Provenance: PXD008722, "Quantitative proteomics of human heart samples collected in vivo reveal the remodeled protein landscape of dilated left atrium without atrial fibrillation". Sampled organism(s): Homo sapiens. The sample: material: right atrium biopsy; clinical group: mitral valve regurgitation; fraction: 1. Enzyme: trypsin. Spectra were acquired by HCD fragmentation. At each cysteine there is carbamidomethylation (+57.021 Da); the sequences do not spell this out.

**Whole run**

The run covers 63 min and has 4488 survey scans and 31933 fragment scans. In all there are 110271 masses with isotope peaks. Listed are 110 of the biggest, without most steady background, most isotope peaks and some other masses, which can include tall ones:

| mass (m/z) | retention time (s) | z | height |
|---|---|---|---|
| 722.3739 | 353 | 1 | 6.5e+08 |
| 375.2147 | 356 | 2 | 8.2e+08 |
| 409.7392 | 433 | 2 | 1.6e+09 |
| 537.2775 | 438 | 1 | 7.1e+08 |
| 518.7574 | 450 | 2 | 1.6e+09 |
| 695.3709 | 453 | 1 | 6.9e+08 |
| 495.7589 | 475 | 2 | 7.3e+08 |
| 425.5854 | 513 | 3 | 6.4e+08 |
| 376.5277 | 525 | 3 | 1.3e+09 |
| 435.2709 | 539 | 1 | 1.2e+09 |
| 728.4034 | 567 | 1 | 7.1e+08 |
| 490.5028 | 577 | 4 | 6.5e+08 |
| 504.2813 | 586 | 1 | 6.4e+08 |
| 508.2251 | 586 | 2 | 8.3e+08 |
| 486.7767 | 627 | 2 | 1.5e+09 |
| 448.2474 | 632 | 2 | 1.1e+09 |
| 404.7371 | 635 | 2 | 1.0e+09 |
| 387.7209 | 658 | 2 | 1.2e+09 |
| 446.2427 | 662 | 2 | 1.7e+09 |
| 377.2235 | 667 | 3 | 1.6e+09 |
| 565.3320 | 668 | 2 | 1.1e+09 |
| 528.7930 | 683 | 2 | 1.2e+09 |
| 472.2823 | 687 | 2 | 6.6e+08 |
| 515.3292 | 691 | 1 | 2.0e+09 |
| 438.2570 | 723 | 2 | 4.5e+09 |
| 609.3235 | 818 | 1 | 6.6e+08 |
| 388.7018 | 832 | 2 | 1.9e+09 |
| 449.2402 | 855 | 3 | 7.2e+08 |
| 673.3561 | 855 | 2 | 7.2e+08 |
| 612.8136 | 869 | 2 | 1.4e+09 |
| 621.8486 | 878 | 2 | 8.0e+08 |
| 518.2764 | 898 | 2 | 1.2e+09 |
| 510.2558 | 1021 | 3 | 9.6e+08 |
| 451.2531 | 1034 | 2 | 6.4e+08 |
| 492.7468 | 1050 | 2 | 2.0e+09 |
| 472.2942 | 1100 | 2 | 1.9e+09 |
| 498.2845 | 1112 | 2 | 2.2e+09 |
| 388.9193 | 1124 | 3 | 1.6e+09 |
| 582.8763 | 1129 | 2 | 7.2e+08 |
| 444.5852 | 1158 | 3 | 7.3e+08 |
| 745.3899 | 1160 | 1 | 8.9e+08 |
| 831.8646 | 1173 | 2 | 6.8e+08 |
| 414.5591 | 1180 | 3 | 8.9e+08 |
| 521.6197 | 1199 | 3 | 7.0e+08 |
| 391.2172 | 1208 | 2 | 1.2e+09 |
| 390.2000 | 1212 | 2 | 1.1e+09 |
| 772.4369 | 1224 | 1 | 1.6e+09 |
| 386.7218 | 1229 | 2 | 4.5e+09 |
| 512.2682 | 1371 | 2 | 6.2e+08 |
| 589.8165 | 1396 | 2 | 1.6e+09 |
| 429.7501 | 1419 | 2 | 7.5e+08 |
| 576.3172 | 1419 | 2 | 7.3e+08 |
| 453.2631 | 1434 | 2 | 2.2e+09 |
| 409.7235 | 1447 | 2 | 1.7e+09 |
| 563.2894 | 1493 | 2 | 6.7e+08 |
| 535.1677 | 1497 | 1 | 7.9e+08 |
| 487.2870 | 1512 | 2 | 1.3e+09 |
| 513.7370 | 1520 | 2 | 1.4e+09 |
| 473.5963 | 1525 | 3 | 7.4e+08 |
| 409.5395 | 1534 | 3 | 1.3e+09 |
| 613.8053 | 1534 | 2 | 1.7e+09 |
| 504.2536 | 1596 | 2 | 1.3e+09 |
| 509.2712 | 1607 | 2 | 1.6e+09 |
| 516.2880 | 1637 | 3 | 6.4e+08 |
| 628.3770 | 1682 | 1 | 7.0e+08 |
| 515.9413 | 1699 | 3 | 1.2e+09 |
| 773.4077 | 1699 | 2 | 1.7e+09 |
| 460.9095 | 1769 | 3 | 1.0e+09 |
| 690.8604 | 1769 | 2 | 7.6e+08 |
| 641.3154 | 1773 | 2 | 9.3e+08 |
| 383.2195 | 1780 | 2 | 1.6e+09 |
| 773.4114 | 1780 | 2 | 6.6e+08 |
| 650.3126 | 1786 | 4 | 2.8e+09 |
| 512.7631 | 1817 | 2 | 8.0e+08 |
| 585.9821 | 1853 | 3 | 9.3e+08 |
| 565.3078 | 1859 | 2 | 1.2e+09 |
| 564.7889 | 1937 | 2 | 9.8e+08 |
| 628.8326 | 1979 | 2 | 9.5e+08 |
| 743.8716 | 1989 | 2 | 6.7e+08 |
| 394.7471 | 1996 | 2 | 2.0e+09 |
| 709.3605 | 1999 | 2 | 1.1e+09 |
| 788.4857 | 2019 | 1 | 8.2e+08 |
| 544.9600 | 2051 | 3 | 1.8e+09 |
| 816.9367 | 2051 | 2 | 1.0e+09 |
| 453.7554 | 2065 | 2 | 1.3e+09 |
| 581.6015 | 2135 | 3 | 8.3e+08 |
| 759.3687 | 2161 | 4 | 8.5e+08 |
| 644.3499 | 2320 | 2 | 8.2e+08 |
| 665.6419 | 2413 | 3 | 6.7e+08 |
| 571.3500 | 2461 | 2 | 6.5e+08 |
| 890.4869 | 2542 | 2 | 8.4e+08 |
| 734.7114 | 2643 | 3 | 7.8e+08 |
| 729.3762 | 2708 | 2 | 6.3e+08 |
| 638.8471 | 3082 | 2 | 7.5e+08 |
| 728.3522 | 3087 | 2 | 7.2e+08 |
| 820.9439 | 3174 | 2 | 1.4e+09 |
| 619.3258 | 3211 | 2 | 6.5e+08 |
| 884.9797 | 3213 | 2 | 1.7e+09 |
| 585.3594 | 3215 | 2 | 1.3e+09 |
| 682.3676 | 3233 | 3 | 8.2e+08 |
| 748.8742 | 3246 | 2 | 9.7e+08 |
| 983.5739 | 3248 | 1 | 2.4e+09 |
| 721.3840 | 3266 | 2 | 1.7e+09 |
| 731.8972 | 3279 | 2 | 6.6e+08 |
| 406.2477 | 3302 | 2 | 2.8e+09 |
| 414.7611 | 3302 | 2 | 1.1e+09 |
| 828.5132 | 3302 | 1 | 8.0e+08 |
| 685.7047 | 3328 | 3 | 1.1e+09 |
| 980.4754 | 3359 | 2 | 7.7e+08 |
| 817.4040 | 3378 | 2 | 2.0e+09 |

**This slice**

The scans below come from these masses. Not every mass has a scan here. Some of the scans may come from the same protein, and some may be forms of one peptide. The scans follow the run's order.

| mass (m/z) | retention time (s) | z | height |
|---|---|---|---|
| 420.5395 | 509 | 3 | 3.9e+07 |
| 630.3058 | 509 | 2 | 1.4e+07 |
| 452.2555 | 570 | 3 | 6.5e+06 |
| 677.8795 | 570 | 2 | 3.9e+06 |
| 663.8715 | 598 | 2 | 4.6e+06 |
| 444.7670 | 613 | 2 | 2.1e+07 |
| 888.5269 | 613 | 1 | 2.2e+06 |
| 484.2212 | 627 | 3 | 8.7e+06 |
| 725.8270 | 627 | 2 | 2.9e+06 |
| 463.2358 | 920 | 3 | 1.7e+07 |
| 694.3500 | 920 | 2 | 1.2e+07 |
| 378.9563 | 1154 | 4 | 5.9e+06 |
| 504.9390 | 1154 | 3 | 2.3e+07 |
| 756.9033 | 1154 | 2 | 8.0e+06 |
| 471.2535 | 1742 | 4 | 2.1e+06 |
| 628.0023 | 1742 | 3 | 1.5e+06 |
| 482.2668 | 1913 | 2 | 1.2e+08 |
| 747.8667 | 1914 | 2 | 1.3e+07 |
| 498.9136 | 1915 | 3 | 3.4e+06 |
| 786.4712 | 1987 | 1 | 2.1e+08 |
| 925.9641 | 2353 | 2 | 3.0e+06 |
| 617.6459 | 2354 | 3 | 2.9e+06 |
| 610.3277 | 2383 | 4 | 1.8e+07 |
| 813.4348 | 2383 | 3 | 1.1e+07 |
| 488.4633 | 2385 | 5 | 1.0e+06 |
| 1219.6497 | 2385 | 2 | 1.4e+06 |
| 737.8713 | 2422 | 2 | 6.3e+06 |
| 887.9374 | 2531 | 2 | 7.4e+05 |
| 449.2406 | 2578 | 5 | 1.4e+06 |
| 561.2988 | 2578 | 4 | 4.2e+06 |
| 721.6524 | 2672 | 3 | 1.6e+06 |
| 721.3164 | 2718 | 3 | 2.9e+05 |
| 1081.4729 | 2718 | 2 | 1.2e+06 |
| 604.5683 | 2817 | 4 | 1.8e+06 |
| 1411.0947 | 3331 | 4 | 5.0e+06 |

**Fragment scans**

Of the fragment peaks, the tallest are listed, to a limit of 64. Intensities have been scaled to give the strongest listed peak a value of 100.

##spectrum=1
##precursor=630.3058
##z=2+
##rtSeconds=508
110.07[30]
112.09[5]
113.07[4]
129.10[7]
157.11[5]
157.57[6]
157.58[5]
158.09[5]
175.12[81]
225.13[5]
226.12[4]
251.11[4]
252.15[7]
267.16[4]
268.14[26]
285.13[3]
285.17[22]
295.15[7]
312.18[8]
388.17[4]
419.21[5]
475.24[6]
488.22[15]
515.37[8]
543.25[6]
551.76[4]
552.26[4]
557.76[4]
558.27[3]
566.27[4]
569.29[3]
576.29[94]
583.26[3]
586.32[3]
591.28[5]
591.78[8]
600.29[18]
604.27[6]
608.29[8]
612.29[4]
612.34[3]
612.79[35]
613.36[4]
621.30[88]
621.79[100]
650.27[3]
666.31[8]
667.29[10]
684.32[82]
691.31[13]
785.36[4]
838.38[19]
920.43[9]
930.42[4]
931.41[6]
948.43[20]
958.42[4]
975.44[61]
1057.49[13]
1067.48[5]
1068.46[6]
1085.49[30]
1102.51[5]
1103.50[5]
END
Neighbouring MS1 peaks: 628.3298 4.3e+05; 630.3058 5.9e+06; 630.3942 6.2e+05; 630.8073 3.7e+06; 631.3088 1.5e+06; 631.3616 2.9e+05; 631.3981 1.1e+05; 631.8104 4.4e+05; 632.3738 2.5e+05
Interpreted peaks: 110.07 = immonium H | 112.09 = immonium R-17 | 157.11 = y1-18 | 158.09 = y1-17 | 175.12 = y1 | 267.16 = b2-18 | 268.14 = b2-17 | 285.13 = internal HF | 285.17 = b2 | 295.15 = y2-17 | 312.18 = y2 | 475.24 = y3 | 488.22 = y7^2 | 543.25 = b8^2 | 557.76 = y8-17^2 | 558.27 = y4-18 | 566.27 = y8^2 | 569.29 = b4 | 576.29 = y4 | 621.30 = precursor-18^2 | 621.79 = precursor-17^2 | 666.31 = b5-18 | 667.29 = b5-17 | 684.32 = b5 | 691.31 = y5 | 785.36 = b6 | 838.38 = y6 | 920.43 = a7 | 930.42 = b7-18 | 948.43 = b7 | 958.42 = y7-17 | 975.44 = y7 | 1057.49 = a8 | 1067.48 = b8-18 | 1068.46 = b8-17 | 1085.49 = b8
Matches:
#1 QRHFDTYHR	0.99
From: Plakophilin-2 (PKP2, Q99959)

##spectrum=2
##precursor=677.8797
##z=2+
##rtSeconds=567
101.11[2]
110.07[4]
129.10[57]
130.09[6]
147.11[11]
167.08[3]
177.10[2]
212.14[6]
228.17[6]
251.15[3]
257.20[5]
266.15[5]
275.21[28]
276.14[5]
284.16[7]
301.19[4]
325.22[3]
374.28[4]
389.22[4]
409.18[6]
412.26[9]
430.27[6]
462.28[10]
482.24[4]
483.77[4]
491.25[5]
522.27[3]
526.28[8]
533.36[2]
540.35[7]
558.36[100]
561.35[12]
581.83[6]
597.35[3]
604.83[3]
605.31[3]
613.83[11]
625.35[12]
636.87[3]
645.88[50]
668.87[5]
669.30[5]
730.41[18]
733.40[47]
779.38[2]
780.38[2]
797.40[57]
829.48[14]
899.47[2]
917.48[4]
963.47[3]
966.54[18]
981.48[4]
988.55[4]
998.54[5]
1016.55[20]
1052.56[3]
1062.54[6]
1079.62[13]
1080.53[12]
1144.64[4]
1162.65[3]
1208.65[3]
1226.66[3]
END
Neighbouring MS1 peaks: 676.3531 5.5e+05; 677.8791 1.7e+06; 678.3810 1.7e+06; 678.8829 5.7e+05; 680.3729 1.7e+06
Interpreted peaks: 101.11 = a1 | 110.07 = immonium H | 129.10 = y1-18 | 130.09 = y1-17 | 147.11 = y1 | 212.14 = b2-64 | 228.17 = internal VK | 251.15 = internal LH | 257.20 = y2-18 | 266.15 = internal PSV-18 | 275.21 = y2 | 276.14 = b2 | 284.16 = internal PSV | 325.22 = b3-64 | 374.28 = y3 | 389.22 = b3 | 409.18 = internal HVGD | 412.26 = internal PSVK | 462.28 = b4-64 | 482.24 = b9-18^2 | 483.77 = y9^2 | 491.25 = b9^2 | 526.28 = b4 | 540.35 = y5-18 | 558.36 = y5 | 561.35 = b5-64 | 581.83 = y11-64^2 | 597.35 = a5 | 604.83 = b11^2 | 613.83 = y11^2 | 625.35 = b5 | 645.88 = precursor-64^2 | 668.87 = precursor-18^2 | 730.41 = y7 | 733.40 = b7-64 | 779.38 = b7-18 | 797.40 = b7 | 829.48 = y8 | 917.48 = b9-64 | 963.47 = b9-18 | 966.54 = y9 | 981.48 = b9 | 1016.55 = b10-64 | 1062.54 = b10-18 | 1079.62 = y10 | 1144.64 = b11-64 | 1162.65 = y11-64 | 1208.65 = b11 | 1226.66 = y11
Matches:
#1 KM[+15.9949]LHVGDPSVKK	0.99
From: Plakophilin-2 (PKP2, Q99959)

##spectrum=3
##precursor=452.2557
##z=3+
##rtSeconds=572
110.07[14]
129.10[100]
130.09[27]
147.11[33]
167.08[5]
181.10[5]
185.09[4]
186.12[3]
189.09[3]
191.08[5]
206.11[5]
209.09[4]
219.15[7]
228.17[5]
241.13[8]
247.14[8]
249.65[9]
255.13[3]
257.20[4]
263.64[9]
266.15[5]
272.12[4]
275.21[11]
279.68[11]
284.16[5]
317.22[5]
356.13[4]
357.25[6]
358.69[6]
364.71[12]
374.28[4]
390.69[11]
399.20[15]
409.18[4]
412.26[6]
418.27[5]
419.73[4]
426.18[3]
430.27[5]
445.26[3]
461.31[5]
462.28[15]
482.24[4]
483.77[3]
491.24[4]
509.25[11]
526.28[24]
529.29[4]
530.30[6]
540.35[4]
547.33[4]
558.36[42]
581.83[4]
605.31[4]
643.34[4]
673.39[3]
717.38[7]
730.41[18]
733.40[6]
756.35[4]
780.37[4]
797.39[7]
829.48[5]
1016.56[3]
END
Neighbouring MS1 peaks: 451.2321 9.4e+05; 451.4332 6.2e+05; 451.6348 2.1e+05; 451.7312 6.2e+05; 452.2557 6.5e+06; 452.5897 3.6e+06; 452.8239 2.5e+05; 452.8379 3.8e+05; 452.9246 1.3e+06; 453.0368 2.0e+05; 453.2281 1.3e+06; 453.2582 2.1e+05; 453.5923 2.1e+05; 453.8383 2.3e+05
The same neutral mass as scan 2, at another charge and at about the same time. The peaks in common include scan 2's b9^2, y1, y2, y3, y5, y7, y8 and y9^2.
Interpreted peaks: 110.07 = immonium H | 129.10 = y1-18 | 130.09 = y1-17 | 147.11 = y1 | 167.08 = internal PS-18 | 185.09 = internal PS | 228.17 = internal VK | 255.13 = b4-17^2 | 257.20 = y2-18 | 263.64 = b4^2 | 266.15 = internal PSV-18 | 272.12 = internal VGD | 275.21 = y2 | 279.68 = y5^2 | 284.16 = internal PSV | 357.25 = y3-17 | 374.28 = y3 | 390.69 = b7-17^2 | 399.20 = b7^2 | 409.18 = internal HVGD | 412.26 = internal PSVK | 461.31 = y4 | 462.28 = b4-64 | 482.24 = b9-18^2 | 483.77 = y9^2 | 491.24 = b9^2 | 509.25 = b4-17 | 526.28 = b4 | 540.35 = y5-18 | 558.36 = y5 | 673.39 = y6 | 730.41 = y7 | 733.40 = b7-64 | 780.37 = b7-17 | 797.39 = b7 | 829.48 = y8 | 1016.56 = b10-64
Matches:
#1 KM[+15.9949]LHVGDPSVKK	0.99
From: Plakophilin-2 (PKP2, Q99959)

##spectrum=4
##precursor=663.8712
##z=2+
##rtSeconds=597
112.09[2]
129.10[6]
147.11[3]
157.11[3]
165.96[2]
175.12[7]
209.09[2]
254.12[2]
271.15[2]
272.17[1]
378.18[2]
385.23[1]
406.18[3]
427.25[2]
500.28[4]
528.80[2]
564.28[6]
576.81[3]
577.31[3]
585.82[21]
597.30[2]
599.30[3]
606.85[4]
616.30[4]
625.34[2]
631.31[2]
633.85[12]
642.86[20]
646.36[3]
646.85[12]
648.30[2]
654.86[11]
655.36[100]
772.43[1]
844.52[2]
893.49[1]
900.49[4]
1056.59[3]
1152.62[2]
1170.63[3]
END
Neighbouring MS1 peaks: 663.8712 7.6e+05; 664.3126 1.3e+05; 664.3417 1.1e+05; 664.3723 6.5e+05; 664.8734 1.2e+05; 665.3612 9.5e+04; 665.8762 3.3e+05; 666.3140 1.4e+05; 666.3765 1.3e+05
Interpreted peaks: 112.09 = immonium R-17 | 157.11 = y1-18 | 175.12 = y1 | 254.12 = b2-17 | 271.15 = b2 | 427.25 = b3 | 528.80 = y8^2 | 576.81 = b9^2 | 606.85 = y9^2 | 654.86 = precursor-18^2 | 655.36 = precursor-17^2 | 772.43 = y6 | 893.49 = b7-17 | 900.49 = y7 | 1056.59 = y8 | 1152.62 = b9
Matches:
#1 NRRQELLNQR	0.98
From: Intersectin-1 (ITSN1, Q15811)

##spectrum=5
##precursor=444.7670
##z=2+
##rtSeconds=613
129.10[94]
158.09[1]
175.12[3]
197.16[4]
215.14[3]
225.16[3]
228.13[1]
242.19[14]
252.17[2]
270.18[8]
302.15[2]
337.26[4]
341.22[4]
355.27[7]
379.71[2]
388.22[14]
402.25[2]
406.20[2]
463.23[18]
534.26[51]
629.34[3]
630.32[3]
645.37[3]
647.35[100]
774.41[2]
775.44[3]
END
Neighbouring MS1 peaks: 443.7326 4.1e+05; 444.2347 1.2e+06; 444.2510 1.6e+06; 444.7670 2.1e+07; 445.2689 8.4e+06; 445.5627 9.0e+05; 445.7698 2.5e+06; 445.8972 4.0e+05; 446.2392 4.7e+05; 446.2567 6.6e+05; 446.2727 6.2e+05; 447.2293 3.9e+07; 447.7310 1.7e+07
Interpreted peaks: 158.09 = y1-17 | 175.12 = y1 | 225.16 = b2-17 | 242.19 = b2 | 302.15 = y3-17 | 337.26 = b3-18 | 355.27 = b3 | 379.71 = y8-17^2 | 388.22 = y8^2 | 406.20 = y4 | 463.23 = y5 | 534.26 = y6 | 629.34 = y7-18 | 630.32 = y7-17 | 647.35 = y7 | 775.44 = y8
Matches:
#1 LKLAGSSGR	0.99
From: Plakophilin-2 (PKP2, Q99959)

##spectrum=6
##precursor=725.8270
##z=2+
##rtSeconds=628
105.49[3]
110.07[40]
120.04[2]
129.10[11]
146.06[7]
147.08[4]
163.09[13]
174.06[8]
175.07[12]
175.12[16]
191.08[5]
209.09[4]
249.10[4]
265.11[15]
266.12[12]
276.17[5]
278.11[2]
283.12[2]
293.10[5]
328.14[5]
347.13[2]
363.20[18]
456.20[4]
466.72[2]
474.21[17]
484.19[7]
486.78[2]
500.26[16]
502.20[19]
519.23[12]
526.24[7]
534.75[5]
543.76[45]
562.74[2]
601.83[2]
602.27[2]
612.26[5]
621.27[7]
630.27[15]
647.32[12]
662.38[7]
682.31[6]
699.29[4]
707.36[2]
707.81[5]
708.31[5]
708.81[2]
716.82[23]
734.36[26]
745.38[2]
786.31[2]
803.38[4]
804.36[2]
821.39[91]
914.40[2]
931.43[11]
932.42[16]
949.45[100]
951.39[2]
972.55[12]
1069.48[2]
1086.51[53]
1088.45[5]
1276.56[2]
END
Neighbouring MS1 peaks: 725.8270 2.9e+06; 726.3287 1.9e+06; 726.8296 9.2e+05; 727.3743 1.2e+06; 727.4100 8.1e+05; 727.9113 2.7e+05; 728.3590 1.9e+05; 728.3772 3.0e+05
Interpreted peaks: 110.07 = immonium H | 147.08 = a2 | 175.07 = b2 | 175.12 = y1 | 266.12 = internal HQ | 276.17 = y2 | 278.11 = internal SW[+3.9949] | 328.14 = internal W[+3.9949]H | 347.13 = b3-18 | 363.20 = y3 | 456.20 = internal W[+3.9949]HQ | 466.72 = y8-17^2 | 474.21 = a4 | 484.19 = b4-18 | 500.26 = y4 | 502.20 = b4 | 534.75 = y9-18^2 | 543.76 = y9^2 | 602.27 = a5 | 612.26 = b5-18 | 630.27 = b5 | 647.32 = y5 | 682.31 = y11^2 | 699.29 = b6-18 | 716.82 = precursor-18^2 | 734.36 = y6 | 786.31 = b7-18 | 803.38 = y7-18 | 804.36 = y7-17 | 821.39 = y7 | 931.43 = y8-18 | 932.42 = y8-17 | 949.45 = y8 | 951.39 = b8 | 1069.48 = y9-17 | 1086.51 = y9 | 1088.45 = b9
Matches:
#1 SSW[+3.9949]HQSSFHSTR	0.90
From: Plakophilin-2 (PKP2, Q99959)

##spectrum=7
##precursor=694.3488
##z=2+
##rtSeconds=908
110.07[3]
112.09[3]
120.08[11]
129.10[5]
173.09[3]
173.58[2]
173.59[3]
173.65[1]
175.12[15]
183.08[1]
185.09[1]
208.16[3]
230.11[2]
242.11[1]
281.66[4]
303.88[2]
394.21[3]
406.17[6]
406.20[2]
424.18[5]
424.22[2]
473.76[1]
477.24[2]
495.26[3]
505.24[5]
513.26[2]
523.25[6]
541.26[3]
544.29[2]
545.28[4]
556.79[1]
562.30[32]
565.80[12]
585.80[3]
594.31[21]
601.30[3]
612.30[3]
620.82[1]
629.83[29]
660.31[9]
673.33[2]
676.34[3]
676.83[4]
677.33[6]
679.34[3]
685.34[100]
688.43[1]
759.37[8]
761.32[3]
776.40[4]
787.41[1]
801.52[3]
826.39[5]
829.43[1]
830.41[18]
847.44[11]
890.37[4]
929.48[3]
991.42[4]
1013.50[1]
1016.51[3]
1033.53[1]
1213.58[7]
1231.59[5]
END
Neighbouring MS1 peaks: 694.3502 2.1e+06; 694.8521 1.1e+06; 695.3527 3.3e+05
Interpreted peaks: 112.09 = immonium R-17 | 173.09 = a2 | 175.12 = y1 | 183.08 = b2-18 | 185.09 = internal PS | 230.11 = a3 | 242.11 = internal GPS | 424.18 = b5-18 | 424.22 = y8^2 | 473.76 = y9^2 | 513.26 = a6 | 523.25 = b6-18 | 541.26 = b6 | 544.29 = y5-18 | 545.28 = y5-17 | 556.79 = y11-18^2 | 562.30 = y5 | 565.80 = y11^2 | 585.80 = y12-17^2 | 594.31 = y12^2 | 612.30 = b7 | 620.82 = y13-18^2 | 629.83 = y13^2 | 660.31 = y6-17 | 677.33 = y6 | 685.34 = precursor-18^2 | 759.37 = y7-17 | 776.40 = y7 | 826.39 = b9 | 829.43 = y8-18 | 830.41 = y8-17 | 847.44 = y8 | 929.48 = y9-17 | 1016.51 = y10-17 | 1033.53 = y10 | 1213.58 = b13
Matches:
#1 EAGPSVAVDSSGRR	0.99
From: Plakophilin-2 (PKP2, Q99959)

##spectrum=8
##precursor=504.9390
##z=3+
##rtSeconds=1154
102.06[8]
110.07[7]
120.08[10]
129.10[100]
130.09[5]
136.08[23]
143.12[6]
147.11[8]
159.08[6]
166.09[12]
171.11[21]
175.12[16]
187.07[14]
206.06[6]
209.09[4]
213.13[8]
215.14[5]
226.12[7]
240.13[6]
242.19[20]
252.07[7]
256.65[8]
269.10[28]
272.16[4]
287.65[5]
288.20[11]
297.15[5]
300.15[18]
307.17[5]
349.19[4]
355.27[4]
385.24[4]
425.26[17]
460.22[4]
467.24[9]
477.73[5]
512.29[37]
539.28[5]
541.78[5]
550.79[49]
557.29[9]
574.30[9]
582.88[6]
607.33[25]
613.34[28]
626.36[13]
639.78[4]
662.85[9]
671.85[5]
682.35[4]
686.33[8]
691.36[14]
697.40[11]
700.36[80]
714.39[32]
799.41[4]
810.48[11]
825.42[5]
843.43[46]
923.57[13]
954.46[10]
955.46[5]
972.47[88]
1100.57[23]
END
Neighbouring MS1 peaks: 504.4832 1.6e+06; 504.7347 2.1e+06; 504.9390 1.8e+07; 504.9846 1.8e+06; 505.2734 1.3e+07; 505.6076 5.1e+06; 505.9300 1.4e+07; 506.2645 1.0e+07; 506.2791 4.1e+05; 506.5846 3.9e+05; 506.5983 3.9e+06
Interpreted peaks: 102.06 = immonium E | 110.07 = immonium H | 143.12 = a2 | 159.08 = internal GE-28 | 171.11 = b2 | 175.12 = y1 | 187.07 = internal GE | 213.13 = y3^2 | 242.19 = internal IK | 256.65 = y4^2 | 272.16 = a3 | 288.20 = y2 | 300.15 = b3 | 307.17 = y5^2 | 425.26 = y3 | 467.24 = y12^3 | 477.73 = y8-18^2 | 512.29 = y4 | 541.78 = y9-18^2 | 550.79 = y9^2 | 607.33 = y10^2 | 613.34 = y5 | 662.85 = y11-18^2 | 671.85 = y11^2 | 691.36 = y12-18^2 | 700.36 = y12^2 | 714.39 = y6 | 799.41 = b7 | 825.42 = y7-18 | 843.43 = y7 | 954.46 = y8-18 | 955.46 = y8-17 | 972.47 = y8 | 1100.57 = y9
Matches:
#1 IGEIKEETTSHLR	0.99
From: a variant or close relative of Kininogen-1 (KNG1, P01042)

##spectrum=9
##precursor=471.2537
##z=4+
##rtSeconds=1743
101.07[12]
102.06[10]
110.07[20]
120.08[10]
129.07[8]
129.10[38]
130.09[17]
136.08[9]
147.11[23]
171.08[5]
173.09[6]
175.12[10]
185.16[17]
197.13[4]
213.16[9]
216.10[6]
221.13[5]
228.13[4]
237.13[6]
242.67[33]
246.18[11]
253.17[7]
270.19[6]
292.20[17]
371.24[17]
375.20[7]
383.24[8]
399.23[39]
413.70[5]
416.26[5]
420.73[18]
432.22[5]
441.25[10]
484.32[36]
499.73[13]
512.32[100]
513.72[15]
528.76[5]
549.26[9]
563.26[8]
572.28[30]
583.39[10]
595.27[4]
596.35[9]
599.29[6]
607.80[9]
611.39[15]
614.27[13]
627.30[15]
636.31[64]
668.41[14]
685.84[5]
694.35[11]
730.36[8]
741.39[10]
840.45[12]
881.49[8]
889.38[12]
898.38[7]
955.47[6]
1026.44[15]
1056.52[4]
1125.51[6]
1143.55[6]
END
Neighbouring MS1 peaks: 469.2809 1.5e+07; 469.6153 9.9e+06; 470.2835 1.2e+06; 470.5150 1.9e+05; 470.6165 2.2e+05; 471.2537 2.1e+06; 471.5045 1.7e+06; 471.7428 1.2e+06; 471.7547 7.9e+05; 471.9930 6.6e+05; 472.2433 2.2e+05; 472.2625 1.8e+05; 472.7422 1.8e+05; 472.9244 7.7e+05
Interpreted peaks: 101.07 = internal GA-28 | 102.06 = immonium E | 110.07 = immonium H | 129.07 = internal GA | 129.10 = y1-18 | 130.09 = y1-17 | 147.11 = y1 | 185.16 = internal IV-28 | 213.16 = internal IV | 216.10 = internal GAS | 228.13 = internal VGA | 237.13 = internal HV | 246.18 = y2 | 253.17 = b2-17 | 270.19 = b2 | 371.24 = a3 | 383.24 = y3 | 399.23 = b3 | 420.73 = y6^2 | 484.32 = a4 | 512.32 = b4 | 528.76 = y8^2 | 572.28 = y9^2 | 583.39 = a5 | 595.27 = internal WRDH | 607.80 = y10^2 | 611.39 = b5 | 627.30 = y11-18^2 | 636.31 = y11^2 | 668.41 = b6 | 685.84 = y12^2 | 840.45 = y6 | 955.47 = y7 | 1056.52 = y8 | 1143.55 = y9
Matches:
#1 LREIVGASTN[+0.9840]WRDHVK	0.99
From: Acyl-coenzyme A thioesterase 9, mitochondrial (ACOT9, Q9Y305)

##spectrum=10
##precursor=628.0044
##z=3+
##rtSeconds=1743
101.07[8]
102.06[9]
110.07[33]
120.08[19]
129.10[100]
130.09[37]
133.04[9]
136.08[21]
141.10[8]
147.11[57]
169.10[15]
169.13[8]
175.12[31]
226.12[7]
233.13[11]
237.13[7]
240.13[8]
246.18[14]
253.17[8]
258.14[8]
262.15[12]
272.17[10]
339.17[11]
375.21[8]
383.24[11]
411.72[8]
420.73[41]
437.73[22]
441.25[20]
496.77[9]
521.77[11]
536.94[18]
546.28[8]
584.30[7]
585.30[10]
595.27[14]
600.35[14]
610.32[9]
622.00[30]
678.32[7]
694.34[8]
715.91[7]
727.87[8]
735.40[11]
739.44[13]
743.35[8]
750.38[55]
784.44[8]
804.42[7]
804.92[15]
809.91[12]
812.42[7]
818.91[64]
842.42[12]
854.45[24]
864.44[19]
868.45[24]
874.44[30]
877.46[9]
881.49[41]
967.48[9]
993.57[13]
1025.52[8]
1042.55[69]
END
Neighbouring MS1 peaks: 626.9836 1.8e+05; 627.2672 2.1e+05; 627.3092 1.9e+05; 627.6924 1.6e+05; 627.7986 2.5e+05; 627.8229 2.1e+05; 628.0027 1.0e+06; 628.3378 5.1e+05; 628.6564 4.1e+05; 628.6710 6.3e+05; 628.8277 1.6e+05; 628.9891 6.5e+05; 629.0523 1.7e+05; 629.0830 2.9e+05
Same neutral mass as scan 9, in a different charge state and at about the same time. Shared peaks include scan 9's y1, y2, y3 and y6^2.
Interpreted peaks: 102.06 = immonium E | 110.07 = immonium H | 129.10 = y1-18 | 130.09 = y1-17 | 147.11 = y1 | 237.13 = internal HV | 246.18 = y2 | 253.17 = b2-17 | 383.24 = y3 | 411.72 = y6-18^2 | 420.73 = y6^2 | 595.27 = internal WRDH | 622.00 = precursor-18^3 | 739.44 = b7 | 750.38 = b13^2 | 809.91 = b14-18^2 | 818.91 = b14^2 | 868.45 = b15^2 | 1025.52 = b10-17 | 1042.55 = b10
Matches:
#1 LREIVGASTN[+0.9840]WRDHVK	0.75
From: Acyl-coenzyme A thioesterase 9, mitochondrial (ACOT9, Q9Y305), if the peptide is right

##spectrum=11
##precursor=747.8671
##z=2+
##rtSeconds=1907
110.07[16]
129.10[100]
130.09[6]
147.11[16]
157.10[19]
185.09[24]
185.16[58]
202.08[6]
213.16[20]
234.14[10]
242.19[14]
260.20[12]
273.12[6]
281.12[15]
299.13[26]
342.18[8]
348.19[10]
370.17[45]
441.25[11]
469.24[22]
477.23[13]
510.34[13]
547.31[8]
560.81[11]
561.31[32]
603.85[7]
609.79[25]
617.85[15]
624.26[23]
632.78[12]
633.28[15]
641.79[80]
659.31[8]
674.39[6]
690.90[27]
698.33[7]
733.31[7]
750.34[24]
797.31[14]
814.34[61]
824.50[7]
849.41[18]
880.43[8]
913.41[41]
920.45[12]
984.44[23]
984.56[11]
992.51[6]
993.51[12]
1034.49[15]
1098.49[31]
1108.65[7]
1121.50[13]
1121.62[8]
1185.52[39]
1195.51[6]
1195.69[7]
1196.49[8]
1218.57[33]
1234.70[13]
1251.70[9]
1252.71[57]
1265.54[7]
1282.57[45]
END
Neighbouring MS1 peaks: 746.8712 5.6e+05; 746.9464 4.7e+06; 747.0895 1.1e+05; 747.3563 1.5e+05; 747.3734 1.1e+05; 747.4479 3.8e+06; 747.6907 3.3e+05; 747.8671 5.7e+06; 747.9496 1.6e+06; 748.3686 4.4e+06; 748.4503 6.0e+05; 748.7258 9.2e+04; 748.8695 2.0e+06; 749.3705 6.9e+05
Interpreted peaks: 129.10 = y1-18 | 130.09 = y1-17 | 147.11 = y1 | 157.10 = internal PS-28 | 185.09 = internal PS | 185.16 = a2 | 202.08 = internal SN | 213.16 = b2 | 234.14 = y2 | 273.12 = internal SNA | 281.12 = internal PSN-18 | 299.13 = internal PSN | 348.19 = y3 | 370.17 = internal PSNA | 469.24 = internal PSNAV | 477.23 = y4 | 609.79 = y11-64^2 | 624.26 = y5 | 632.78 = y11-18^2 | 633.28 = y11-17^2 | 641.79 = y11^2 | 659.31 = internal PSNAVW[+3.9949] | 698.33 = y12^2 | 750.34 = y6-64 | 797.31 = y6-17 | 814.34 = y6 | 849.41 = y7-64 | 913.41 = y7 | 920.45 = y8-64 | 984.44 = y8 | 1034.49 = y9-64 | 1098.49 = y9 | 1185.52 = y10 | 1218.57 = y11-64 | 1265.54 = y11-17 | 1282.57 = y11
Matches:
#1 VLPSNAVW[+3.9949]M[+15.9949]ENSK	0.90
From: Acyl-coenzyme A thioesterase 9, mitochondrial (ACOT9, Q9Y305)

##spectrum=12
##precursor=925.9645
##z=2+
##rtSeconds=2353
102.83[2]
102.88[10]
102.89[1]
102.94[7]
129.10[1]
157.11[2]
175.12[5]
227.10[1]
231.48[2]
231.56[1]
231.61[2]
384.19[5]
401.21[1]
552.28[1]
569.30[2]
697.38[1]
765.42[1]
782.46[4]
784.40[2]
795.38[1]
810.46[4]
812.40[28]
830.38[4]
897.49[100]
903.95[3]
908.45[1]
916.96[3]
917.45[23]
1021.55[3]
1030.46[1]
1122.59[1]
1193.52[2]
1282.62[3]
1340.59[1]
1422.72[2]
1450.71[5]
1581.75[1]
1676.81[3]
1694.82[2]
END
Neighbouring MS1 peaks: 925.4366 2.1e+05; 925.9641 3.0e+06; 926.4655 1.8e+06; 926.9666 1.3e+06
Interpreted peaks: 157.11 = y1-18 | 175.12 = y1 | 384.19 = y3-17 | 401.21 = y3 | 552.28 = y5-17 | 569.30 = y5 | 830.38 = y7 | 916.96 = precursor-18^2 | 917.45 = precursor-17^2 | 1021.55 = b8 | 1030.46 = y9 | 1122.59 = b9 | 1193.52 = y10 | 1282.62 = b10 | 1340.59 = y11 | 1422.72 = a12 | 1450.71 = b12 | 1676.81 = b14 | 1694.82 = y14
Matches:
#1 RLLQFYAETCPAPER	0.99
From: Unconventional myosin-Ic (MYO1C, O00159)

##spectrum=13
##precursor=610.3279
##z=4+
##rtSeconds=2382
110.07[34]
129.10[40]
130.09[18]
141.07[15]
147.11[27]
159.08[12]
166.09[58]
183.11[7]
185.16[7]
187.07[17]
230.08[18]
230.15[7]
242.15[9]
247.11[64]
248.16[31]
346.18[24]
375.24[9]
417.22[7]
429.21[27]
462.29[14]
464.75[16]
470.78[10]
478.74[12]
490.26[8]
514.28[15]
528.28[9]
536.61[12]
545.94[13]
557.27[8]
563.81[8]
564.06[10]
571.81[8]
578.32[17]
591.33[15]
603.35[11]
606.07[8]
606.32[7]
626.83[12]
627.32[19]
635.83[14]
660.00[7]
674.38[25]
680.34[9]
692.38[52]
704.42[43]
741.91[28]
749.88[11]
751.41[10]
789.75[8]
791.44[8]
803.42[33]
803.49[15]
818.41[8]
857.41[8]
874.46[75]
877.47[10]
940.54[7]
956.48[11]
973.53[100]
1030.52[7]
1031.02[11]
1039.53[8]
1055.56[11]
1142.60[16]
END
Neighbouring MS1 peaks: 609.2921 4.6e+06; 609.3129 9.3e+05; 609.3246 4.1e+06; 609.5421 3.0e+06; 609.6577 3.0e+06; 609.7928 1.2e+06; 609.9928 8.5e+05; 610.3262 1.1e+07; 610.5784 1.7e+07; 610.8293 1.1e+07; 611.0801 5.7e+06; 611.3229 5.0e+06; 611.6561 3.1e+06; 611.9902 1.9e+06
Interpreted peaks: 110.07 = immonium H | 129.10 = y1-18 | 130.09 = y1-17 | 147.11 = y1 | 159.08 = a2 | 187.07 = b2 | 230.15 = y2-18 | 242.15 = internal LQ | 248.16 = y2 | 429.21 = b4 | 462.29 = y4 | 470.78 = y8^2 | 478.74 = b9^2 | 528.28 = b10^2 | 545.94 = b15^3 | 557.27 = b5 | 563.81 = y20^4 | 564.06 = y20^4 13C | 571.81 = y10^2 | 591.33 = y5 | 606.07 = precursor-17^4 | 606.32 = precursor-17^4 13C | 626.83 = y11-18^2 | 627.32 = y11-17^2 | 635.83 = y11^2 | 704.42 = y6 | 741.91 = y13^2 | 749.88 = b14^2 | 751.41 = y20^3 | 789.75 = y21^3 | 791.44 = y14^2 | 803.49 = y7 | 818.41 = b15^2 | 857.41 = b8 | 877.47 = y16^2 | 940.54 = y8 | 956.48 = b9 | 1030.52 = b19-18^2 | 1031.02 = b19-18^2 13C | 1039.53 = b19^2 | 1142.60 = y10
Matches:
#1 ADNKQKGDVVLQSDHVIETLTK	0.99
From: Unconventional myosin-Ic (MYO1C, O00159)
Likely also present: VM[+15.9949]VAEALDISR (2+), giving 247.11 = b2 | 346.18 = b3 | 375.24 = y3 | 417.22 = b4 | 490.26 = y4 | 603.35 = y5 | 674.38 = y6 | 803.42 = y7 | 874.46 = y8 | 973.53 = y9

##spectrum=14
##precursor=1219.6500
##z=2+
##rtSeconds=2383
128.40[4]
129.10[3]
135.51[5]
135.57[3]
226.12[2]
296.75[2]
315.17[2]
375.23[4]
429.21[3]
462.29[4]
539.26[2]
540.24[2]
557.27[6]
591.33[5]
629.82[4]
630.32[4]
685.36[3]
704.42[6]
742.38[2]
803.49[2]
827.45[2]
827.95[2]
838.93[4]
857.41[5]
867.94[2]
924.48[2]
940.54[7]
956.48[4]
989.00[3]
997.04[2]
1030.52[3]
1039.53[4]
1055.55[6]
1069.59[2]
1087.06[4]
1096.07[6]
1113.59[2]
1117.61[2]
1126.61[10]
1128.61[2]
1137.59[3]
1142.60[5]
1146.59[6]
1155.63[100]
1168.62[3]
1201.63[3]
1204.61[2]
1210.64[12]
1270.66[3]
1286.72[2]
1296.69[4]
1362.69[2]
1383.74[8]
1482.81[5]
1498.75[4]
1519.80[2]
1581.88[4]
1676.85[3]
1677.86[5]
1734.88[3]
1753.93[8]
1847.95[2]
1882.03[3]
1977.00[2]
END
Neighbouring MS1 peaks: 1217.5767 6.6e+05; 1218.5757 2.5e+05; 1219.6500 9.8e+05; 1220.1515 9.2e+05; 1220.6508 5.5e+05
The same neutral mass as scan 13, at another charge and at about the same time. Recurring here: that scan's b9, b19^2, y4, y5, y6, y7, y8 and y10.
Interpreted peaks: 129.10 = y1-18 | 429.21 = b4 | 462.29 = y4 | 539.26 = b5-18 | 540.24 = b5-17 | 557.27 = b5 | 591.33 = y5 | 685.36 = b6 | 704.42 = y6 | 742.38 = b7 | 803.49 = y7 | 857.41 = b8 | 867.94 = b16^2 | 924.48 = b17^2 | 940.54 = y8 | 956.48 = b9 | 989.00 = b18^2 | 997.04 = y18-17^2 | 1030.52 = b19-18^2 | 1039.53 = b19^2 | 1055.55 = b10 | 1069.59 = y19^2 | 1087.06 = b20-18^2 | 1096.07 = b20^2 | 1117.61 = y20-18^2 | 1126.61 = y20^2 | 1137.59 = b21-18^2 | 1142.60 = y10 | 1146.59 = b21^2 | 1168.62 = b11 | 1210.64 = precursor-18^2 | 1270.66 = y11 | 1296.69 = b12 | 1482.81 = y13 | 1498.75 = b14 | 1581.88 = y14 | 1734.88 = b16 | 1753.93 = y16 | 1847.95 = b17 | 1882.03 = y17 | 1977.00 = b18
Matches:
#1 ADNKQKGDVVLQSDHVIETLTK	0.99
From: Unconventional myosin-Ic (MYO1C, O00159)

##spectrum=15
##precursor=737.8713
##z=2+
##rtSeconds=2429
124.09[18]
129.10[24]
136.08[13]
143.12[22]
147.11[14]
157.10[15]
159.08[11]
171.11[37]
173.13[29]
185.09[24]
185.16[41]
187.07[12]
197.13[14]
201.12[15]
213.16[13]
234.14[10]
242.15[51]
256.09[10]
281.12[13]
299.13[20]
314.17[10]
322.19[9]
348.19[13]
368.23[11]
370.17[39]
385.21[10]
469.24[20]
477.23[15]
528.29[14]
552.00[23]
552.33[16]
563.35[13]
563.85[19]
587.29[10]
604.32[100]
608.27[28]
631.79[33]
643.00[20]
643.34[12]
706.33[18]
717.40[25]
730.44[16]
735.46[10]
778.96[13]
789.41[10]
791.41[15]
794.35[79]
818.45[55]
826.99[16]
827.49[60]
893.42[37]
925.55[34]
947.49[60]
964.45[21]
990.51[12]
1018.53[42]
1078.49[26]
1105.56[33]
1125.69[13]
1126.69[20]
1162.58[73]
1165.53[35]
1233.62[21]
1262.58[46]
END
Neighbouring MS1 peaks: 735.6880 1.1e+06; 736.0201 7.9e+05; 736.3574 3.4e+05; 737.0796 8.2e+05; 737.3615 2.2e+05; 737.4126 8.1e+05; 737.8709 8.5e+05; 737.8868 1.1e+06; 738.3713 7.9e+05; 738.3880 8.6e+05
Relative to scan 11, the neutral mass is about 19.99 Da lighter. Shared peaks include scan 11's b2, y1, y2, y3 and y4. Moved by the same mass: scan 11's y6 to 794.35, y7 to 893.42, y8 to 964.45, y9 to 1078.49, y10 to 1165.53.
Interpreted peaks: 129.10 = y1-18 | 147.11 = y1 | 185.16 = a2 | 213.16 = b2 | 234.14 = y2 | 281.12 = internal PSN-18 | 299.13 = internal PSN | 348.19 = y3 | 370.17 = internal PSNA | 469.24 = internal PSNAV | 477.23 = y4 | 608.27 = y5 | 631.79 = y11^2 | 794.35 = y6 | 893.42 = y7 | 964.45 = y8 | 1078.49 = y9 | 1165.53 = y10 | 1262.58 = y11
Matches:
#1 VLPSNAVWMENSK	0.99
From: Acyl-coenzyme A thioesterase 9, mitochondrial (ACOT9, Q9Y305)

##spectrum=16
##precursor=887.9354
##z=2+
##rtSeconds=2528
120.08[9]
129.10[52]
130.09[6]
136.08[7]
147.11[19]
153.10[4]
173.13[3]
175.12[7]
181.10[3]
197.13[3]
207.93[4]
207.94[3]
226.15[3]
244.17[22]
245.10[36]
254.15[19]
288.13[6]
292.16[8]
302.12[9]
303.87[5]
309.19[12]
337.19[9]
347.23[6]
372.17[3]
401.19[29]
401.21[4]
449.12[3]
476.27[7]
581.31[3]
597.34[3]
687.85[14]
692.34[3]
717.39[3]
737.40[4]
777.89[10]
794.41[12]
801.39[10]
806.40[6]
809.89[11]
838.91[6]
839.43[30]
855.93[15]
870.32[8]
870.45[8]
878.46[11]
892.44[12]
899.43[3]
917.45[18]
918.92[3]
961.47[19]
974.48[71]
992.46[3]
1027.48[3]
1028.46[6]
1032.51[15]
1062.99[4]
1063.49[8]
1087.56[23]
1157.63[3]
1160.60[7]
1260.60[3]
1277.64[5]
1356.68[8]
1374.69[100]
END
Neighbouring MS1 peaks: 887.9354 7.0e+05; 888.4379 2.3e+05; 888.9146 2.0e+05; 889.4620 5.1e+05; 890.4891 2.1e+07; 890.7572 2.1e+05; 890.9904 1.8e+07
Interpreted peaks: 129.10 = a2 | 130.09 = y1-17 | 147.11 = y1 | 226.15 = a3 | 245.10 = internal PM[+15.9949] | 254.15 = b3 | 288.13 = internal PW[+3.9949] | 302.12 = internal GPM[+15.9949] | 337.19 = b4-64 | 347.23 = y3 | 401.19 = b4 | 401.21 = internal PW[+3.9949]L | 476.27 = y4 | 687.85 = y12^2 | 692.34 = y6 | 737.40 = b7-64 | 777.89 = y14-64^2 | 801.39 = b7 | 809.89 = y14^2 | 855.93 = precursor-64^2 | 917.45 = y8 | 974.48 = y9 | 1087.56 = y10 | 1260.60 = y11-17 | 1277.64 = y11 | 1356.68 = y12-18 | 1374.69 = y12
Matches:
#1 VGPM[+15.9949]PW[+3.9949]LGPQTDESIK	0.90
From: Ferrochelatase, mitochondrial (FECH, P22830)

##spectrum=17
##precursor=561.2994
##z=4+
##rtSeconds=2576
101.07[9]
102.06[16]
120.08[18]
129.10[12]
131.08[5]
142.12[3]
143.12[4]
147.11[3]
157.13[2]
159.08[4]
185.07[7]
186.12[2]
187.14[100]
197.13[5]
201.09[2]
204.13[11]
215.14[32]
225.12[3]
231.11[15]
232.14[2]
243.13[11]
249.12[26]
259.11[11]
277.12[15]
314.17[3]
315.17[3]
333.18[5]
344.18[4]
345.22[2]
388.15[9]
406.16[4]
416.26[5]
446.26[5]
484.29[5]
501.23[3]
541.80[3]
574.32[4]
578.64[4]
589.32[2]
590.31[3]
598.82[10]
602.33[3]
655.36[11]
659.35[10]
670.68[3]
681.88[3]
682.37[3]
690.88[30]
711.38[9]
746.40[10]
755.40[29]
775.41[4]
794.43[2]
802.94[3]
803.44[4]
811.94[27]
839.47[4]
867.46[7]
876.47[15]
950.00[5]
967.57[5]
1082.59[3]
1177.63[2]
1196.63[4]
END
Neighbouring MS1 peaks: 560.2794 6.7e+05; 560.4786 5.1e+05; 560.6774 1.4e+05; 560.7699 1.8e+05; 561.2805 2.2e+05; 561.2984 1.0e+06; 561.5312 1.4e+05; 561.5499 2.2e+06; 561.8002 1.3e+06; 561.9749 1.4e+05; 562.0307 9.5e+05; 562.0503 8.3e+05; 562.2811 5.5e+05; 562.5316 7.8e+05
Interpreted peaks: 101.07 = immonium Q | 102.06 = immonium E | 120.08 = immonium F | 129.10 = y1-18 | 147.11 = y1 | 186.12 = y2-18 | 187.14 = a2 | 197.13 = b2-18 | 201.09 = internal EA | 204.13 = y2 | 215.14 = b2 | 225.12 = internal LE-18 | 243.13 = internal LE | 249.12 = internal EF-28 | 259.11 = internal EF-18 | 277.12 = internal EF | 314.17 = internal LEA | 315.17 = y3-18 | 333.18 = y3 | 344.18 = b3 | 388.15 = internal EFE-18 | 406.16 = internal EFE | 446.26 = y4 | 484.29 = y8^2 | 541.80 = y9^2 | 574.32 = y5 | 590.31 = y10-17^2 | 598.82 = y10^2 | 655.36 = y11^2 | 681.88 = y12-18^2 | 682.37 = y12-17^2 | 690.88 = y12^2 | 711.38 = y6 | 746.40 = y13-18^2 | 755.40 = y13^2 | 802.94 = y14-18^2 | 803.44 = y14-17^2 | 811.94 = y14^2 | 839.47 = y7 | 867.46 = y15-18^2 | 876.47 = y15^2 | 950.00 = y16^2 | 967.57 = y8 | 1082.59 = y9 | 1196.63 = y10
Matches:
#1 TLEFELEALNDKKHQLEGK	0.99
From: Intersectin-1 (ITSN1, Q15811)

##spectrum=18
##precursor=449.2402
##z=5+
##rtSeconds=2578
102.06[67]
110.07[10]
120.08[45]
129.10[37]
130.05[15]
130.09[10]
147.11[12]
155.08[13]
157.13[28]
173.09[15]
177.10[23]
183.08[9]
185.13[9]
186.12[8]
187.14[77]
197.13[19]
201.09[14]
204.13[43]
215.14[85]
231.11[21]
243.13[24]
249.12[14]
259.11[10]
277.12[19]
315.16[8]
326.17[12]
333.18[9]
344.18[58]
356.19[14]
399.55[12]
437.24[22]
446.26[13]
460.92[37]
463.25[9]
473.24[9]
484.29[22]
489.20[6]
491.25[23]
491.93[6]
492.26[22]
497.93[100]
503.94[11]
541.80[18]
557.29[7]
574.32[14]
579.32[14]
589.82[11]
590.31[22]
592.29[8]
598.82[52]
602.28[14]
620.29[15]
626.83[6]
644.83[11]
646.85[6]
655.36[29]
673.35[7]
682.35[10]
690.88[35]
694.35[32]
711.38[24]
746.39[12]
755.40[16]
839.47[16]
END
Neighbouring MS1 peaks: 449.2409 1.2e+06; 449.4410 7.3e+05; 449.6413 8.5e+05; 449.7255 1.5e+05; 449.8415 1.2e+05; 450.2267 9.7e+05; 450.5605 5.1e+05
The same neutral mass as scan 17, in a different charge state and at about the same time. Shared peaks include scan 17's y6, y7, y8^2, y9^2, y10^2, y11^2, y12^2 and y13^2.
Interpreted peaks: 102.06 = immonium E | 110.07 = immonium H | 120.08 = immonium F | 129.10 = y1-18 | 130.09 = y1-17 | 147.11 = y1 | 157.13 = internal AL-28 | 173.09 = internal EA-28 | 183.08 = internal EA-18 | 185.13 = internal AL | 186.12 = y2-18 | 187.14 = a2 | 197.13 = b2-18 | 201.09 = internal EA | 204.13 = y2 | 215.14 = b2 | 243.13 = internal LE | 249.12 = internal EF-28 | 259.11 = internal EF-18 | 277.12 = internal EF | 315.16 = y3-18 | 326.17 = b3-18 | 333.18 = y3 | 344.18 = b3 | 356.19 = y6^2 | 399.55 = y10^3 | 437.24 = y11^3 | 446.26 = y4 | 460.92 = y12^3 | 463.25 = a4 | 473.24 = b4-18 | 484.29 = y8^2 | 491.25 = b4 | 503.94 = y13^3 | 541.80 = y9^2 | 557.29 = y5-17 | 574.32 = y5 | 589.82 = y10-18^2 | 590.31 = y10-17^2 | 592.29 = a5 | 598.82 = y10^2 | 602.28 = b5-18 | 620.29 = b5 | 646.85 = y11-17^2 | 655.36 = y11^2 | 690.88 = y12^2 | 694.35 = y6-17 | 711.38 = y6 | 746.39 = y13-18^2 | 755.40 = y13^2 | 839.47 = y7
Matches:
#1 TLEFELEALNDKKHQLEGK	0.99
From: Intersectin-1 (ITSN1, Q15811)

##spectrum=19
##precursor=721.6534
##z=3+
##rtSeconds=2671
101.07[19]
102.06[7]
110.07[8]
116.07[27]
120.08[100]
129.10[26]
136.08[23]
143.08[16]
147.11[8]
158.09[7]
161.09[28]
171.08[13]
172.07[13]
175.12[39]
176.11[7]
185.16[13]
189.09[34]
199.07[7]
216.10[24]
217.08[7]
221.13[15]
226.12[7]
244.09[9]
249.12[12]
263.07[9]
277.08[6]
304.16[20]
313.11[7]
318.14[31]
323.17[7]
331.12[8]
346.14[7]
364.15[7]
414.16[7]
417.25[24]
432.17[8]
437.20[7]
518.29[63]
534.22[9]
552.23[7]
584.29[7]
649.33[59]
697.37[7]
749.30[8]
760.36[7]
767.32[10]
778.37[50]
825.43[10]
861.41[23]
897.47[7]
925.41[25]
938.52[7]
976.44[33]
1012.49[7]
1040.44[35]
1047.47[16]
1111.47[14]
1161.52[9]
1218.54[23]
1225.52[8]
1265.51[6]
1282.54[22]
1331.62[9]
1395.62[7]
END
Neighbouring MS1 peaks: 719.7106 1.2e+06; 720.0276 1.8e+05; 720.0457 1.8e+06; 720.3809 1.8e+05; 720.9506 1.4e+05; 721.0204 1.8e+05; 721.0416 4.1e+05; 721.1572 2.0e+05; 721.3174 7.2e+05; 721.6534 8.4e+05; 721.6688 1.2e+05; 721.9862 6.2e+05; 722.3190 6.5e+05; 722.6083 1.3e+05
Interpreted peaks: 101.07 = immonium Q | 102.06 = immonium E | 120.08 = immonium F | 158.09 = y1-17 | 161.09 = a2 | 171.08 = b2-18 | 172.07 = internal GN | 175.12 = y1 | 189.09 = b2 | 199.07 = internal TD-18 | 216.10 = internal SQ | 217.08 = internal TD | 221.13 = internal TF-28 | 249.12 = internal TF | 263.07 = internal DM[+15.9949] | 277.08 = internal M[+15.9949]E | 304.16 = y2 | 313.11 = internal DSQ-18 | 318.14 = b3-18 | 331.12 = internal DSQ | 346.14 = internal FTD-18 | 364.15 = internal FTD | 417.25 = y3 | 432.17 = internal TDSQ | 437.20 = b4 | 518.29 = y4 | 534.22 = b5-18 | 552.23 = b5 | 649.33 = y5 | 749.30 = b7-18 | 760.36 = y6-18 | 767.32 = b7 | 778.37 = y6 | 861.41 = y7-64 | 925.41 = y7 | 976.44 = y8-64 | 1040.44 = y8 | 1047.47 = y9-64 | 1111.47 = y9 | 1161.52 = y10-64 | 1218.54 = y11-64 | 1225.52 = y10 | 1265.51 = y11-17 | 1282.54 = y11 | 1331.62 = y12-64 | 1395.62 = y12
Matches:
#1 STFTDSQLGNADM[+15.9949]EMTLER picked at isotope +1	0.99
From: Plakophilin-2 (PKP2, Q99959)

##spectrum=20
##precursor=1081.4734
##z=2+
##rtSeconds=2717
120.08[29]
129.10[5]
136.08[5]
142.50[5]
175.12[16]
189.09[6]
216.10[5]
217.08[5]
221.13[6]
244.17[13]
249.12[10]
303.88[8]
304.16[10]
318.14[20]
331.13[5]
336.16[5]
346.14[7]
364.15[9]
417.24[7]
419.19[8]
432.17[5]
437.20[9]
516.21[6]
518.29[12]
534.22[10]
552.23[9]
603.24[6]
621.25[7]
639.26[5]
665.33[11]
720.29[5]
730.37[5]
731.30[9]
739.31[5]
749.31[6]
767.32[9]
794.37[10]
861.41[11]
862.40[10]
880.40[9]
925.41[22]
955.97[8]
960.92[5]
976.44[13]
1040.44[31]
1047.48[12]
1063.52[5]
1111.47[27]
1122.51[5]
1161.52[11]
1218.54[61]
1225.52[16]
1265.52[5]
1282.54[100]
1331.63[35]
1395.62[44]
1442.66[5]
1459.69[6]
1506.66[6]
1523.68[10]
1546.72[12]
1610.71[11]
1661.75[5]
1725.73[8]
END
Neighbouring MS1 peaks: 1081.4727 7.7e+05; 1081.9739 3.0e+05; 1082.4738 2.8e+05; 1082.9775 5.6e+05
Interpreted peaks: 120.08 = immonium F | 175.12 = y1 | 189.09 = b2 | 216.10 = internal SQ | 217.08 = internal TD | 221.13 = internal TF-28 | 249.12 = internal TF | 304.16 = y2 | 318.14 = b3-18 | 331.13 = internal DSQ | 336.16 = b3 | 346.14 = internal FTD-18 | 364.15 = internal FTD | 417.24 = y3 | 419.19 = b4-18 | 432.17 = internal TDSQ | 437.20 = b4 | 518.29 = y4 | 534.22 = b5-18 | 552.23 = b5 | 621.25 = b6-18 | 639.26 = b6 | 665.33 = y5 | 730.37 = y6-64 | 749.31 = b7-18 | 767.32 = b7 | 794.37 = y6 | 861.41 = y7-64 | 862.40 = b8-18 | 880.40 = b8 | 925.41 = y7 | 976.44 = y8-64 | 1040.44 = y8 | 1047.48 = y9-64 | 1111.47 = y9 | 1122.51 = b11 | 1161.52 = y10-64 | 1218.54 = y11-64 | 1225.52 = y10 | 1265.52 = y11-17 | 1282.54 = y11 | 1331.63 = y12-64 | 1395.62 = y12 | 1459.69 = y13-64 | 1506.66 = y13-17 | 1523.68 = y13 | 1546.72 = y14-64 | 1610.71 = y14 | 1661.75 = y15-64 | 1725.73 = y15
Matches:
#1 STFTDSQLGNADMEM[+15.9949]TLER	0.95
From: Plakophilin-2 (PKP2, Q99959)

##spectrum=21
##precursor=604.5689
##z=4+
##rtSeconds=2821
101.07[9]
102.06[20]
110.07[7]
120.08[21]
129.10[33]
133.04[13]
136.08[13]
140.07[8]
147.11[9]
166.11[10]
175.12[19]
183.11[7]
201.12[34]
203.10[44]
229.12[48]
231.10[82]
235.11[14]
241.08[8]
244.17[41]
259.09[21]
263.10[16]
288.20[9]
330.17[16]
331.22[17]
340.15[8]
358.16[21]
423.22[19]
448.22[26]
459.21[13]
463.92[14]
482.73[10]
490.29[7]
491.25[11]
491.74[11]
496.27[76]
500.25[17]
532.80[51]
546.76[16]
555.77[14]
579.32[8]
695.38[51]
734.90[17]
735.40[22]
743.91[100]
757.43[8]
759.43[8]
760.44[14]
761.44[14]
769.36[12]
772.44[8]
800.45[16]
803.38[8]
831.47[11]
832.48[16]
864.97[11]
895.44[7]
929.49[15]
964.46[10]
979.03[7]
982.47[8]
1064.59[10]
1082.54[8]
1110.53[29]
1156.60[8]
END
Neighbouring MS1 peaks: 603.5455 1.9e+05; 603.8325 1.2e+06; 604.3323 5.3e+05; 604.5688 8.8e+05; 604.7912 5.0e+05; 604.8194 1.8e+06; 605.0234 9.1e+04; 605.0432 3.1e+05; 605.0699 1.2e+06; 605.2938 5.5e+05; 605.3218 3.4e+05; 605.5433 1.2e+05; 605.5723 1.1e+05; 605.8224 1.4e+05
Interpreted peaks: 102.06 = immonium E | 110.07 = immonium H | 166.11 = y2^2 | 175.12 = y1 | 201.12 = internal EV-28 | 203.10 = a2 | 229.12 = internal EV | 231.10 = b2 | 241.08 = internal EE-18 | 259.09 = internal EE | 330.17 = b3 | 331.22 = y2 | 340.15 = internal EVE-18 | 358.16 = internal EVE | 423.22 = internal PPID | 459.21 = b4 | 463.92 = y12^3 | 496.27 = y13^3 | 532.80 = y9^2 | 695.38 = y12^2 | 734.90 = y13-18^2 | 735.40 = y13-17^2 | 743.91 = y13^2 | 757.43 = y6 | 800.45 = y14^2 | 864.97 = y15^2 | 929.49 = y16^2 | 979.03 = y17^2 | 1064.59 = y9
Matches:
#1 TEVEVEELPPIDHGIPITDRR	0.99
From: Protein IMPACT (IMPACT, Q9P2X3)

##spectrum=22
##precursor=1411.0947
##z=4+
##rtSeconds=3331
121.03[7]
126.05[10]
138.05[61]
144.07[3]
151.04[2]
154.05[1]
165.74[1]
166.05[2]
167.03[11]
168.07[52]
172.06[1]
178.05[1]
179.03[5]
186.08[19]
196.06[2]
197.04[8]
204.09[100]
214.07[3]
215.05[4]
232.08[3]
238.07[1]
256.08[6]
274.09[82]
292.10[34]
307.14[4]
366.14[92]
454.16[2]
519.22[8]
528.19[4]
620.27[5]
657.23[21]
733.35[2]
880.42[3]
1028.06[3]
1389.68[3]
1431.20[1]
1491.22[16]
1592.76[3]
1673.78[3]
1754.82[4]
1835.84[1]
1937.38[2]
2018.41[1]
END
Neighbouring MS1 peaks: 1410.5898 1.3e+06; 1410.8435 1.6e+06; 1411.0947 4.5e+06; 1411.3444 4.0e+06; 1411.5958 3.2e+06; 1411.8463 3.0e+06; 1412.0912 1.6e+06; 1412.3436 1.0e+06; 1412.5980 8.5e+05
Interpreted peaks: 138.05 = ox HexNAc fragment | 144.07 = ox HexNAc fragment | 168.07 = ox HexNAc-2H2O | 186.08 = ox HexNAc-H2O | 204.09 = ox HexNAc | 274.09 = ox NeuAc-H2O | 292.10 = ox NeuAc | 307.14 = y2 | 366.14 = ox HexHexNAc | 519.22 = y4 | 528.19 = ox Hex2HexNAc | 620.27 = y5 | 657.23 = ox HexHexNAcNeuAc | 733.35 = y6 | 880.42 = y7 | 1389.68 = Y0^2 | 1491.22 = Y1^2 | 1592.76 = Y2^2 | 1673.78 = Y3^2 | 1754.82 = Y4^2 | 1835.84 = Y5^2
Matches:
#1 ITYSIVQTN[+2861.0001]CSKENFLFLTPDCK picked at isotope +2	0.90
From: Kininogen-1 (KNG1, P01042)

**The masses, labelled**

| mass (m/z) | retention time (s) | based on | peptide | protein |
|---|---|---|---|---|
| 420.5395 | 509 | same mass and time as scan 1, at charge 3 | QRHFDTYHR | PKP2 |
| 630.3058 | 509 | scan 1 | QRHFDTYHR | PKP2 |
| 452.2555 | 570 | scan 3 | KM[+15.9949]LHVGDPSVKK | PKP2 |
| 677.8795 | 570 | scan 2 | KM[+15.9949]LHVGDPSVKK | PKP2 |
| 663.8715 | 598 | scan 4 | NRRQELLNQR | ITSN1 |
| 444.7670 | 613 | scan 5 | LKLAGSSGR | PKP2 |
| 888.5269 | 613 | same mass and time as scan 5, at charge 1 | LKLAGSSGR | PKP2 |
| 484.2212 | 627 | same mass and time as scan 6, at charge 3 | SSW[+3.9949]HQSSFHSTR | PKP2 |
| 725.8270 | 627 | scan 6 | SSW[+3.9949]HQSSFHSTR | PKP2 |
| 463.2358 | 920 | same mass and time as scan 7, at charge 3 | EAGPSVAVDSSGRR | PKP2 |
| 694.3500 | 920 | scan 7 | EAGPSVAVDSSGRR | PKP2 |
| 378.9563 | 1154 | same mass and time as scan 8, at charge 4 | IGEIKEETTSHLR | a variant or close relative of KNG1 |
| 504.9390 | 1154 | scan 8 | IGEIKEETTSHLR | a variant or close relative of KNG1 |
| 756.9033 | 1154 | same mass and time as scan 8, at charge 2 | IGEIKEETTSHLR | a variant or close relative of KNG1 |
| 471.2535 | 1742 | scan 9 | LREIVGASTN[+0.9840]WRDHVK | ACOT9 |
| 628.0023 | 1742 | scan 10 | LREIVGASTN[+0.9840]WRDHVK (uncertain) | ACOT9, if the peptide is right |
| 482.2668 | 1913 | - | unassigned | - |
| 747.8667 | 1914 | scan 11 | VLPSNAVW[+3.9949]M[+15.9949]ENSK | ACOT9 |
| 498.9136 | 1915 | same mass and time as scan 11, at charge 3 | VLPSNAVW[+3.9949]M[+15.9949]ENSK | ACOT9 |
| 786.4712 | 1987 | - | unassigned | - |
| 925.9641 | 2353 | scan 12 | RLLQFYAETCPAPER | MYO1C |
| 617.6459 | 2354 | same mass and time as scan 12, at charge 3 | RLLQFYAETCPAPER | MYO1C |
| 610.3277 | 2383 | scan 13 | ADNKQKGDVVLQSDHVIETLTK | MYO1C |
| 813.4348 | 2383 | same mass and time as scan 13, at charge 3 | ADNKQKGDVVLQSDHVIETLTK | MYO1C |
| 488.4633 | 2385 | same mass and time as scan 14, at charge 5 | ADNKQKGDVVLQSDHVIETLTK | MYO1C |
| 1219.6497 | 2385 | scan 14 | ADNKQKGDVVLQSDHVIETLTK | MYO1C |
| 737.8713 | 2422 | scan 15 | VLPSNAVWMENSK | ACOT9 |
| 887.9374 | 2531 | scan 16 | VGPM[+15.9949]PW[+3.9949]LGPQTDESIK | FECH |
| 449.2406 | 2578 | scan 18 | TLEFELEALNDKKHQLEGK | ITSN1 |
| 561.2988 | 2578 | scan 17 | TLEFELEALNDKKHQLEGK | ITSN1 |
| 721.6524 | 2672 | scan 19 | STFTDSQLGNADM[+15.9949]EMTLER picked at isotope +1 | PKP2 |
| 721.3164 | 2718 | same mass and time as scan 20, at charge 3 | STFTDSQLGNADMEM[+15.9949]TLER | PKP2 |
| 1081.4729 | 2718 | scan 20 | STFTDSQLGNADMEM[+15.9949]TLER | PKP2 |
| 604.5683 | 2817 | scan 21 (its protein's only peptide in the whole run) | TEVEVEELPPIDHGIPITDRR | IMPACT (rests on one peptide) |
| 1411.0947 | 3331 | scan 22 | ITYSIVQTN[+2861.0001]CSKENFLFLTPDCK picked at isotope +2 | KNG1 |

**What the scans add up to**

- Scans 1, 2, 3, 5, 6, 7, 19 and 20: 6 peptides of Plakophilin-2 (PKP2, Q99959). These scans cover residues 38-46, 211-219, 288-299, 303-316, 337-355 and 736-747 of its 881 residues.
- Scans 4, 17 and 18: 2 peptides of Intersectin-1 (ITSN1, Q15811). These scans cover residues 452-461 and 477-495 of its 1721 residues.
- Scans 8 and 22: 2 peptides of Kininogen-1 (KNG1, P01042) or of its close relatives.
- Scans 9, 11 and 15: 2 peptides of Acyl-coenzyme A thioesterase 9, mitochondrial (ACOT9, Q9Y305). These scans cover residues 44-59 and 280-292 of its 439 residues. Scan 10 may belong here too.
- Scans 12, 13 and 14: 2 peptides of Unconventional myosin-Ic (MYO1C, O00159). These scans cover residues 152-166 and 984-1005 of its 1063 residues.